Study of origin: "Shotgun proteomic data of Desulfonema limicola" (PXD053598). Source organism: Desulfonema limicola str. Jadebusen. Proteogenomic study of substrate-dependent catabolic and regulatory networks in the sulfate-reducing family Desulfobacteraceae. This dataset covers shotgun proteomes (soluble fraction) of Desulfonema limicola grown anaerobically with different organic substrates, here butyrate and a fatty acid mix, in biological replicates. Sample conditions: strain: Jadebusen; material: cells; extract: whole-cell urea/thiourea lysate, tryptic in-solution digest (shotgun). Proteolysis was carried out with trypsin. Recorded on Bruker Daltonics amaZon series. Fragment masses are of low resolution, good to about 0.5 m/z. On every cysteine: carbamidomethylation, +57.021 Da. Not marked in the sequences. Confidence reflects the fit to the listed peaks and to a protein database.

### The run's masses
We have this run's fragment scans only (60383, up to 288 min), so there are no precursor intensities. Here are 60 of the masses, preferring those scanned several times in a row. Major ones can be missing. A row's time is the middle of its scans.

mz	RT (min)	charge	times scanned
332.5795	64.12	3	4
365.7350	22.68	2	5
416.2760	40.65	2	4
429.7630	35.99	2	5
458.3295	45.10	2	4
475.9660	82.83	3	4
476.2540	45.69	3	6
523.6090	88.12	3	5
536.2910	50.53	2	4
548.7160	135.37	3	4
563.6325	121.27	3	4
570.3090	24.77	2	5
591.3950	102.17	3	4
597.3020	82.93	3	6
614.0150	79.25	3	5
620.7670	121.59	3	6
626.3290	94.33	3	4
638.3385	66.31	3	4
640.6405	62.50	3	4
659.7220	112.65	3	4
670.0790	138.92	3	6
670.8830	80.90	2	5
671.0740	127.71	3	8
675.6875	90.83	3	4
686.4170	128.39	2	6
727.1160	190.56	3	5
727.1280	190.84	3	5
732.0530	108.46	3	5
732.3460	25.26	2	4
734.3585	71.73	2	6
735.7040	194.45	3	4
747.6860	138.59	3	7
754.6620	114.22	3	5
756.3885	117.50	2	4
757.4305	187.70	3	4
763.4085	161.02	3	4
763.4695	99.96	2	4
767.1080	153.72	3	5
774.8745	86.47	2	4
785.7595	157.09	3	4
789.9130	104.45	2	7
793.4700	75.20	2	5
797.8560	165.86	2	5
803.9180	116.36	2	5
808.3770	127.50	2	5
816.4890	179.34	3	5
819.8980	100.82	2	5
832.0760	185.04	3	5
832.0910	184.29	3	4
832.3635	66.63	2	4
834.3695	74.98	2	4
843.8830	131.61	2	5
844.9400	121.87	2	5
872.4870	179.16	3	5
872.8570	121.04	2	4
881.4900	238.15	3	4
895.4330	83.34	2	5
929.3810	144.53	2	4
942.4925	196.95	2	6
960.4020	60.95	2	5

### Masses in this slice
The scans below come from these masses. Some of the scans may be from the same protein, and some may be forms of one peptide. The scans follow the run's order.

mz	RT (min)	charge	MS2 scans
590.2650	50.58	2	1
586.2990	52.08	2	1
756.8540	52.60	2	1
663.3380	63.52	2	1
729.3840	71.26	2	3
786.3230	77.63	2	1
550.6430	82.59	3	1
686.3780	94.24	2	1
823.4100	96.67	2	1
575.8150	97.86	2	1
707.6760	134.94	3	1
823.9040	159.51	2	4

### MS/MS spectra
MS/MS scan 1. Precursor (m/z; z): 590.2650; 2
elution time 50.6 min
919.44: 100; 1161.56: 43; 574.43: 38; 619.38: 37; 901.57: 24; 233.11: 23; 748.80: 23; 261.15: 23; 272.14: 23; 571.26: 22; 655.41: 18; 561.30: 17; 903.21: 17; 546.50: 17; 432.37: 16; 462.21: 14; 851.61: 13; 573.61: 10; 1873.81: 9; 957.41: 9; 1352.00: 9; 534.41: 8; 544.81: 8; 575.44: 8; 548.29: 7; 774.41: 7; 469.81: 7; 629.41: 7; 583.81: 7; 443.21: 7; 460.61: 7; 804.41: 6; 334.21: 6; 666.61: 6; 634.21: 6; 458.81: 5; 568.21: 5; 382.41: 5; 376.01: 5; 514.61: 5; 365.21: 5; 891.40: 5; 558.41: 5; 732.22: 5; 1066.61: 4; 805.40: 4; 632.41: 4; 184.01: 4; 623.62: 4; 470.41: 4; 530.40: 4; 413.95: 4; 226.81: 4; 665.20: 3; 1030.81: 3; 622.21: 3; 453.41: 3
Interpretation: IFDQDECPR - 0.99
Protein: Acetyl-CoA acetyltransferase (atoB, A0A975GI95)
Matched peaks:
m/z 233.11: a2
m/z 261.15: b2
m/z 272.14: y2
m/z 376.01: b3
m/z 432.37: y3
m/z 561.30: y4
m/z 619.38: b5
m/z 804.41: y6
m/z 891.40: b7-NH3
m/z 901.57: y7-H2O
m/z 919.44: y7
m/z 1066.61: y8

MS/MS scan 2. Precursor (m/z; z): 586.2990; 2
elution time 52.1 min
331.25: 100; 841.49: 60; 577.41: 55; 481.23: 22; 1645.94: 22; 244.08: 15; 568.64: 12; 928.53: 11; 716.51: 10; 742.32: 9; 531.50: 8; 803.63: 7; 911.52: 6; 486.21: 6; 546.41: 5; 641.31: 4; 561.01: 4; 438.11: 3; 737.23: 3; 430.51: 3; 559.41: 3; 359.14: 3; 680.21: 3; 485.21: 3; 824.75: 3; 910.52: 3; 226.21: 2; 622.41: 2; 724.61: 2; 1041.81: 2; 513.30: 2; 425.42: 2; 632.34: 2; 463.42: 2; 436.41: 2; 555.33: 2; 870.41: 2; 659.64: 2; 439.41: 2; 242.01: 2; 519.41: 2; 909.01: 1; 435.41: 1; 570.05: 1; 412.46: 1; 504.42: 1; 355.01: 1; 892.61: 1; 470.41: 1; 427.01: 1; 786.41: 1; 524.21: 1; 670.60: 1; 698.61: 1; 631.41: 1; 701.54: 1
Interpretation: (pyro)-QVGTSGQTVSPK - 0.99
Protein: Electron transfer flavoprotein, subunit alpha (etfA1, A0A975B9G1)
Matched peaks:
m/z 226.21: y2-H2O
m/z 244.08: y2
m/z 331.25: y3
m/z 359.14: y7^2+
m/z 430.51: y4
m/z 438.11: b5-H2O
m/z 481.23: y10^2+
m/z 485.21: a6
m/z 531.50: y5
m/z 577.41: parent-H2O^2+
m/z 716.51: y7
m/z 742.32: b8
m/z 803.63: y8
m/z 841.49: b9
m/z 910.52: b10-H2O
m/z 911.52: b10-NH3
m/z 928.53: b10

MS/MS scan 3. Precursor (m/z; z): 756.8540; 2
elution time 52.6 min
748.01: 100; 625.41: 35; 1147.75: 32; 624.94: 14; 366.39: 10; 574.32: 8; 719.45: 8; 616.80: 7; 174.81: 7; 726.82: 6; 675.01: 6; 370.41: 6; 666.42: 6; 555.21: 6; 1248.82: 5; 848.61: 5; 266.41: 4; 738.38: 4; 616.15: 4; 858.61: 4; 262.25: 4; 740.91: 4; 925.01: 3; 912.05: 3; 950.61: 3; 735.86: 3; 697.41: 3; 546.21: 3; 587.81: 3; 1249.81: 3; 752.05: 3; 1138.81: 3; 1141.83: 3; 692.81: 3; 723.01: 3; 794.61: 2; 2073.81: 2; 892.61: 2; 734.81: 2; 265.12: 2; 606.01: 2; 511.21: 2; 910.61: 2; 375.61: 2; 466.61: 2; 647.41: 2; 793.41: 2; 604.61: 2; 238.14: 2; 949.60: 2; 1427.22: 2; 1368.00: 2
Interpretation: TYTPTTEDQTIDK - 0.99
Protein: Uncharacterized protein (dnl_43570, A0A975BAY4)
Matched peaks:
m/z 262.25: y2
m/z 366.39: b3
m/z 574.32: y10^2+
m/z 604.61: y5
m/z 616.15: y11-H2O^2+
m/z 624.94: y11^2+
m/z 647.41: b6-H2O
m/z 719.45: y6
m/z 748.01: parent-H2O^2+
m/z 794.61: b7
m/z 848.61: y7
m/z 949.60: y8
m/z 1138.81: b10
m/z 1147.75: y10
m/z 1248.82: y11
m/z 1249.81: y11 M+1

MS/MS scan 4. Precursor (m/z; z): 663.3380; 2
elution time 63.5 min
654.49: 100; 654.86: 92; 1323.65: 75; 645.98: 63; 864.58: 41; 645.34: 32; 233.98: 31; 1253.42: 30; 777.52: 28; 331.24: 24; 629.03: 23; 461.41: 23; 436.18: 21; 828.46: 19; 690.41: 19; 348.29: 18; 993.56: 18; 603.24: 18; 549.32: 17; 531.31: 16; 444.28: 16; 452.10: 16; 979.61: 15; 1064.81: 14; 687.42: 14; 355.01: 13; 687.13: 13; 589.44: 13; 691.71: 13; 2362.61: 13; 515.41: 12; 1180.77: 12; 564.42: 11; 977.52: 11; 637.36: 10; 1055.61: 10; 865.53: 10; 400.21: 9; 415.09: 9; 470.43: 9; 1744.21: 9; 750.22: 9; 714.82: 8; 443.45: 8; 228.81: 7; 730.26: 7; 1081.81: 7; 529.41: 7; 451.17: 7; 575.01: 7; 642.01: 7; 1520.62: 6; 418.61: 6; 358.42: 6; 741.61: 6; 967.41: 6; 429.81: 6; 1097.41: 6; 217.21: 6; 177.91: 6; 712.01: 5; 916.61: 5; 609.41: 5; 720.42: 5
Interpretation: NFSLSSTQNTVK - 0.99
Protein: Invasin domain-containing protein (dnl_60580, A0A975BE71)
Matched peaks:
m/z 331.24: b3-H2O
m/z 443.45: y4-H2O
m/z 444.28: b4-H2O or y4-NH3
m/z 461.41: y4
m/z 531.31: b5-H2O
m/z 549.32: b5
m/z 589.44: y5
m/z 654.49: parent-H2O^2+
m/z 690.41: y6
m/z 720.42: b7-NH3
m/z 777.52: y7
m/z 864.58: y8
m/z 865.53: b8
m/z 977.52: y9
m/z 979.61: b9
m/z 1064.81: y10

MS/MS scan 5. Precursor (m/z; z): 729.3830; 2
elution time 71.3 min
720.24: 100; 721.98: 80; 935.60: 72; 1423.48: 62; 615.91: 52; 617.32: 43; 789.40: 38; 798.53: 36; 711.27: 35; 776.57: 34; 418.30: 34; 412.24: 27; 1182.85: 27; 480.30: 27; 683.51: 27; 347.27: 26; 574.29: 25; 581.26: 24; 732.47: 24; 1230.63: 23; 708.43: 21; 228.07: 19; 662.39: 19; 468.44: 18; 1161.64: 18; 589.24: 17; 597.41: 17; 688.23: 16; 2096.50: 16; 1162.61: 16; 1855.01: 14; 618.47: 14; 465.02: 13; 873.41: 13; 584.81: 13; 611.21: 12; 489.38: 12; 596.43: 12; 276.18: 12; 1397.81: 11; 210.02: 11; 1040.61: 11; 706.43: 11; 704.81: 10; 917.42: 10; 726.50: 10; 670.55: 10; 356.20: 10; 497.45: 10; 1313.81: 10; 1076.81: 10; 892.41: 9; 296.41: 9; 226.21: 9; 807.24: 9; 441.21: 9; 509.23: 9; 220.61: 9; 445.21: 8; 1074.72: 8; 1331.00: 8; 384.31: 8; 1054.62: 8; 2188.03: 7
Interpretation: AGVGVDNIDQAAATR - 0.99
Protein: D-3-phosphoglycerate dehydrogenase (serA2, A0A975BC59)
Matched peaks:
m/z 210.02: b3-H2O
m/z 228.07: b3
m/z 276.18: y2
m/z 347.27: y3
m/z 356.20: a5
m/z 384.31: b5
m/z 418.30: y4
m/z 480.30: y9^2+
m/z 489.38: y5
m/z 596.43: b7-NH3
m/z 615.91: y12^2+
m/z 617.32: y6
m/z 618.47: y6 M+1
m/z 708.43: b8-H2O
m/z 720.24: parent-H2O^2+
m/z 726.50: b8
m/z 732.47: y7
m/z 1040.61: b11
m/z 1074.72: y10
m/z 1182.85: b13
m/z 1230.63: y12

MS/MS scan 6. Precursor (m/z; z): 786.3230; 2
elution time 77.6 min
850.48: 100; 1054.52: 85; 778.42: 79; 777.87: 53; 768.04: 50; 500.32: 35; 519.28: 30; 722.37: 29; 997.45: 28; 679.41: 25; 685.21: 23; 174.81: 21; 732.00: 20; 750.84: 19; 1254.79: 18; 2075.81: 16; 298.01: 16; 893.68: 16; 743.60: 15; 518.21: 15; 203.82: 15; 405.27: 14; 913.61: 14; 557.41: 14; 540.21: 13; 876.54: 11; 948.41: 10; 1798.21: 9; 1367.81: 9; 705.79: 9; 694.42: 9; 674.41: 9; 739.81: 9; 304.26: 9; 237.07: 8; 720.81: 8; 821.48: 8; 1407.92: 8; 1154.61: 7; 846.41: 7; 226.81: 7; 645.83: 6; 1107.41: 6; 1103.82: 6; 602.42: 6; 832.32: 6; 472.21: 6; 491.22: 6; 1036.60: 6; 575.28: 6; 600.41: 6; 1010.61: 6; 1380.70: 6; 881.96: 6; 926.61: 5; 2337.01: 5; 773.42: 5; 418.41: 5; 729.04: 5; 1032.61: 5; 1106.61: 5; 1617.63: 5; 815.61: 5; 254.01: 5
Interpretation: AMDSLGFGNCTNER - 0.99
Protein: Succinate dehydrogenase and fumarate reductase iron-sulfur protein (sdhB, A0A975B7D5)
Matched peaks:
m/z 304.26: y2
m/z 405.27: b4
m/z 418.41: y3
m/z 500.32: b5-H2O
m/z 518.21: b5
m/z 519.28: y4
m/z 557.41: b6-H2O
m/z 575.28: b6
m/z 679.41: y5
m/z 685.21: y12^2+
m/z 694.42: a7
m/z 722.37: b7
m/z 750.84: y13^2+
m/z 832.32: y7-H2O
m/z 850.48: y7
m/z 876.54: b9-NH3
m/z 893.68: b9
m/z 997.45: y8
m/z 1054.52: y9
m/z 1154.61: b11
m/z 1254.79: y11
m/z 1380.70: b13-NH3

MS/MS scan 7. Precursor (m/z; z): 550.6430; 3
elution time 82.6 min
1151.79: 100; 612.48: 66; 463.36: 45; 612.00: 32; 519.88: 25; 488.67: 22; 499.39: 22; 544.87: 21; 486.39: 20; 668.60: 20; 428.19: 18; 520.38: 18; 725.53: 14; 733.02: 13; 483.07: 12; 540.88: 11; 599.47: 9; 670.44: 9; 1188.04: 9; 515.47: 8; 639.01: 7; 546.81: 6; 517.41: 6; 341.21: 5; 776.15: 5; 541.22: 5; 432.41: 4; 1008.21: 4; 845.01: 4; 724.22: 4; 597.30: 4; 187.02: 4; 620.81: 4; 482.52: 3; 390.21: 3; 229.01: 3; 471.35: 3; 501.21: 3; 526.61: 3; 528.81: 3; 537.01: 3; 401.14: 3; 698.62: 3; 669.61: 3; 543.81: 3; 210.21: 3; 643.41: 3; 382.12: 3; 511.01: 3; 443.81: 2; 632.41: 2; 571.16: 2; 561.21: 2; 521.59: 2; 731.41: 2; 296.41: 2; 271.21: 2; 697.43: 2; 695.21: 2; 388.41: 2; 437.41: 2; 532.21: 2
Interpretation: VSQLALLPQGKPEAAK - 0.99
Protein: Succinate dehydrogenase and fumarate reductase iron-sulfur protein (sdhB, A0A975B7D5)
Matched peaks:
m/z 463.36: y9^2+
m/z 471.35: a5
m/z 483.07: y14-H2O^3+ or y14-NH3^3+
m/z 488.67: y14^3+
m/z 499.39: b5
m/z 515.47: y5
m/z 519.88: y10^2+
m/z 544.87: parent-H2O^3+
m/z 612.00: y12^2+
m/z 612.48: b6
m/z 643.41: y6
m/z 668.60: y13^2+
m/z 725.53: b7
m/z 776.15: y15^2+
m/z 1151.79: y11

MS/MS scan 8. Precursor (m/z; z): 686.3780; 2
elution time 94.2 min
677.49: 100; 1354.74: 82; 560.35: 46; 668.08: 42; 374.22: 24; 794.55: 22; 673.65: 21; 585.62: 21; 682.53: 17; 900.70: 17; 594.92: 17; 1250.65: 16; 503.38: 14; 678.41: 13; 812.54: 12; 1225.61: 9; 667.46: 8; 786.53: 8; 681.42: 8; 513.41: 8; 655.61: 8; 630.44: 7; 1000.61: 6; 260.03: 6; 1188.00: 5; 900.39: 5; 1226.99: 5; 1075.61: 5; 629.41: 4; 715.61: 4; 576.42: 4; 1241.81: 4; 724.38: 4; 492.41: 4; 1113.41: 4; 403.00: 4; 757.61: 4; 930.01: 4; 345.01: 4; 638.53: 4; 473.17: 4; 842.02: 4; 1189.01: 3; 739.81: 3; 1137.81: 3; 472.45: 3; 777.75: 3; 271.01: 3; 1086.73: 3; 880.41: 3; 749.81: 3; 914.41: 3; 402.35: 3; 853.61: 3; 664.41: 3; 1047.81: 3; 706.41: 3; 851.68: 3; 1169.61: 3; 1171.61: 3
Interpretation: IATDANLLGENIK - 0.99
Protein: Uncharacterized protein (dnl_43570, A0A975BAY4)
Matched peaks:
m/z 374.22: y3
m/z 472.45: b5
m/z 503.38: y4
m/z 560.35: y5
m/z 585.62: y11-H2O^2+
m/z 673.65: y6
m/z 677.49: parent-H2O^2+
m/z 681.42: b7-H2O
m/z 682.53: b7-NH3
m/z 786.53: y7
m/z 794.55: b8-H2O
m/z 812.54: b8
m/z 900.70: y8
m/z 1086.73: y10
m/z 1169.61: y11-H2O
m/z 1225.61: b12
m/z 1241.81: y12-NH3

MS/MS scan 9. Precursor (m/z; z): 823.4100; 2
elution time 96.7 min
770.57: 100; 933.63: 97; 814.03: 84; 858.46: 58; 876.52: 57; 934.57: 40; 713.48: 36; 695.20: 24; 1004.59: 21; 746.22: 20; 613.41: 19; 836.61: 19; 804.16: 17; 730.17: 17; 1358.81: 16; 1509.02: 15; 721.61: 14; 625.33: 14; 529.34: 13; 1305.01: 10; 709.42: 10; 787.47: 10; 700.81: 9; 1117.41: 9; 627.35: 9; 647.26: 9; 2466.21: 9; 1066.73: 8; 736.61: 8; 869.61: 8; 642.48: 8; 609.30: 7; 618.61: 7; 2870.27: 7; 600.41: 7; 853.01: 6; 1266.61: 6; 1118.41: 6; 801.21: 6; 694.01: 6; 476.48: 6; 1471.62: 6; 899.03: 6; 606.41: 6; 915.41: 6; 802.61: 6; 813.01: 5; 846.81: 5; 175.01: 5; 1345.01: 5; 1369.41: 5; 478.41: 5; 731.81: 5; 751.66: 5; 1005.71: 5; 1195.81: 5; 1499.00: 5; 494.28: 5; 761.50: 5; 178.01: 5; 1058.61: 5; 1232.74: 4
Interpretation: IDNADLAYPNAEAIR - 0.99
Protein: Electron transfer flavoprotein, subunit alpha (etfA1, A0A975B9G1)
Matched peaks:
m/z 529.34: b5
m/z 625.33: b6-NH3
m/z 642.48: b6
m/z 709.42: y13^2+
m/z 713.48: b7
m/z 770.57: y7
m/z 814.03: parent-H2O^2+
m/z 858.46: b8-H2O
m/z 876.52: b8
m/z 933.63: y8
m/z 934.57: y8 M+1
m/z 1004.59: y9
m/z 1005.71: y9 M+1
m/z 1232.74: y11
m/z 1358.81: b13

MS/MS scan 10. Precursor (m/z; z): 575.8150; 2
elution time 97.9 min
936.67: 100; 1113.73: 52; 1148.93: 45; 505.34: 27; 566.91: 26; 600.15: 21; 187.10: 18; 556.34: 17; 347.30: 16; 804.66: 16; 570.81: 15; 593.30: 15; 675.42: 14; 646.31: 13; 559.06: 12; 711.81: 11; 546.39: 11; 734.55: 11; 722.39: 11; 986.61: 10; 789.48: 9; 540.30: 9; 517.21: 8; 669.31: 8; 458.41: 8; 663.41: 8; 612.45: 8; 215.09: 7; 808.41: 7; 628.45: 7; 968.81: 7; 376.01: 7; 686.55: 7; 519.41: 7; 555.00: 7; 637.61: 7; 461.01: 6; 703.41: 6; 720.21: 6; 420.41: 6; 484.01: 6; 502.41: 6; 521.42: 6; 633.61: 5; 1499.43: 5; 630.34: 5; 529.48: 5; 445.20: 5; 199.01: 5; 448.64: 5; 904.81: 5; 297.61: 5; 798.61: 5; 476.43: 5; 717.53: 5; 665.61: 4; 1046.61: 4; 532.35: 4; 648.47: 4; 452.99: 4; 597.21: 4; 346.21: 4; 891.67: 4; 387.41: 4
Interpretation: TIFNVAGTSLK - 0.99
Protein: Uncharacterized protein (dnl_43570, A0A975BAY4)
Matched peaks:
m/z 187.10: a2
m/z 215.09: b2
m/z 347.30: y3
m/z 458.41: b4-H2O
m/z 476.43: b4
m/z 505.34: y5
m/z 566.91: parent-H2O^2+
m/z 628.45: b6-H2O
m/z 646.31: b6
m/z 675.42: y7
m/z 703.41: b7
m/z 789.48: y8
m/z 804.66: b8
m/z 936.67: y9
m/z 986.61: b10-H2O

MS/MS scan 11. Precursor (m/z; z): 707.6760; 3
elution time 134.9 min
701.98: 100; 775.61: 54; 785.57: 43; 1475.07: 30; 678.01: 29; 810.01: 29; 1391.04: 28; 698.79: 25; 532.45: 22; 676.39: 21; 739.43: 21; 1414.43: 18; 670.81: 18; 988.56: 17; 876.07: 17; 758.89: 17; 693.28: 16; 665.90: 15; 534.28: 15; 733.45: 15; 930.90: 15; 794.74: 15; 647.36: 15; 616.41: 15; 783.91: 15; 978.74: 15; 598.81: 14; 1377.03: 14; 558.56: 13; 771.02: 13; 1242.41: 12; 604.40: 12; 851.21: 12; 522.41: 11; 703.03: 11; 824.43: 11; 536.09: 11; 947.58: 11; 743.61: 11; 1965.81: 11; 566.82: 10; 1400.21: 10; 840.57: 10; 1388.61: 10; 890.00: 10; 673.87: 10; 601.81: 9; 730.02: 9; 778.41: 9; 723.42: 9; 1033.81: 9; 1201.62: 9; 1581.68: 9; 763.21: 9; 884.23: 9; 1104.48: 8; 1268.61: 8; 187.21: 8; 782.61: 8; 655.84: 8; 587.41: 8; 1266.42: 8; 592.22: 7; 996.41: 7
Interpretation: LDAAYAADVVDIEGADGNTLK - 0.99
Protein: Electron transfer flavoprotein, subunit alpha (etfA1, A0A975B9G1)
Matched peaks:
m/z 532.45: y5
m/z 534.28: b5
m/z 566.82: y11^2+
m/z 587.41: b6-H2O
m/z 616.41: y12^2+
m/z 647.36: y6
m/z 665.90: y13^2+
m/z 673.87: b13^2+
m/z 676.39: b7
m/z 701.98: parent-H2O^3+
m/z 723.42: y14^2+
m/z 758.89: y15^2+
m/z 775.61: y8
m/z 785.57: y16-H2O^2+
m/z 794.74: y16^2+
m/z 876.07: y17^2+
m/z 996.41: y20-NH3^2+
m/z 1104.48: b11

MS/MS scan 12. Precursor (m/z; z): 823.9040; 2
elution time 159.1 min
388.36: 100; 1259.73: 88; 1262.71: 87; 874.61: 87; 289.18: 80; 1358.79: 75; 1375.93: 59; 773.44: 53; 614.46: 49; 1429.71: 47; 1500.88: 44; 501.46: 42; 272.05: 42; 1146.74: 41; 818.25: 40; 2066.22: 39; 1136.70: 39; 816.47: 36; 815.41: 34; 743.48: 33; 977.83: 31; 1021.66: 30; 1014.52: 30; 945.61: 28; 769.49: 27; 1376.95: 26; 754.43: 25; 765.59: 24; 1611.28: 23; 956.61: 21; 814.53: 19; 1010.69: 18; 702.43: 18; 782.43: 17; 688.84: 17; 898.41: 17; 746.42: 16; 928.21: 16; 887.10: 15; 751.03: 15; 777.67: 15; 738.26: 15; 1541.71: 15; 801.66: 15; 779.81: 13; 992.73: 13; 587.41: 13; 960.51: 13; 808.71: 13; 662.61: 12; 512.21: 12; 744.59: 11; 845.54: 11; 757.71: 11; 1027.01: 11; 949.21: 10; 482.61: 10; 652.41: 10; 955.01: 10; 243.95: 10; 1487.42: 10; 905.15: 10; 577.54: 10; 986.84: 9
Interpretation: DGVIDDSAMELIVAAK - 0.99
Protein: Electron transfer flavoprotein, subunit alpha (etfA1, A0A975B9G1)
Matched peaks:
m/z 272.05: b3
m/z 289.18: y3
m/z 388.36: y4
m/z 501.46: y5
m/z 587.41: a6
m/z 614.46: y6
m/z 688.84: y13^2+
m/z 702.43: b7
m/z 738.26: y14^2+
m/z 743.48: y7
m/z 744.59: y7 M+1
m/z 757.71: y15-H2O^2+
m/z 773.44: b8
m/z 815.41: parent-H2O^2+
m/z 874.61: y8
m/z 945.61: y9
m/z 1014.52: y10-H2O
m/z 1146.74: b11
m/z 1259.73: b12
m/z 1262.71: y12
m/z 1358.79: b13
m/z 1375.93: y13
m/z 1376.95: y13 M+1
m/z 1429.71: b14
m/z 1500.88: b15

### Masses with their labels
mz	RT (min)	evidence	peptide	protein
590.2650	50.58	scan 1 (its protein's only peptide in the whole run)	IFDQDECPR	atoB (rests on one peptide)
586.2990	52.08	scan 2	(pyro)-QVGTSGQTVSPK	etfA1
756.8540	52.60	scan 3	TYTPTTEDQTIDK	Uncharacterized protein (A0A975BAY4)
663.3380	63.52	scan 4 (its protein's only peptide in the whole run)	NFSLSSTQNTVK	Invasin domain-containing protein (A0A975BE71) (rests on one peptide)
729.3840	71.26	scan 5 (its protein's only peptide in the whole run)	AGVGVDNIDQAAATR	serA2 (rests on one peptide)
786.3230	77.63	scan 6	AMDSLGFGNCTNER	sdhB
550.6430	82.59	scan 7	VSQLALLPQGKPEAAK	sdhB
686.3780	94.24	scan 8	IATDANLLGENIK	Uncharacterized protein (A0A975BAY4)
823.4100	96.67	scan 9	IDNADLAYPNAEAIR	etfA1
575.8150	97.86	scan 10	TIFNVAGTSLK	Uncharacterized protein (A0A975BAY4)
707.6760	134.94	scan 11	LDAAYAADVVDIEGADGNTLK	etfA1
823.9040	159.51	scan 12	DGVIDDSAMELIVAAK	etfA1

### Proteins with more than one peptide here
- Scans 2, 9, 11 and 12: 4 peptides of Electron transfer flavoprotein, subunit alpha (etfA1, A0A975B9G1). These scans cover residues 12-27, 61-75, 107-127 and 249-260 of its 319 residues.
- Scans 3, 8 and 10: 3 peptides of Uncharacterized protein (dnl_43570, A0A975BAY4). These scans cover residues 375-385, 422-434 and 523-535 of its 773 residues.
- Scans 6 and 7: 2 peptides of Succinate dehydrogenase and fumarate reductase iron-sulfur protein (sdhB, A0A975B7D5). These scans cover residues 187-202 and 210-223 of its 255 residues.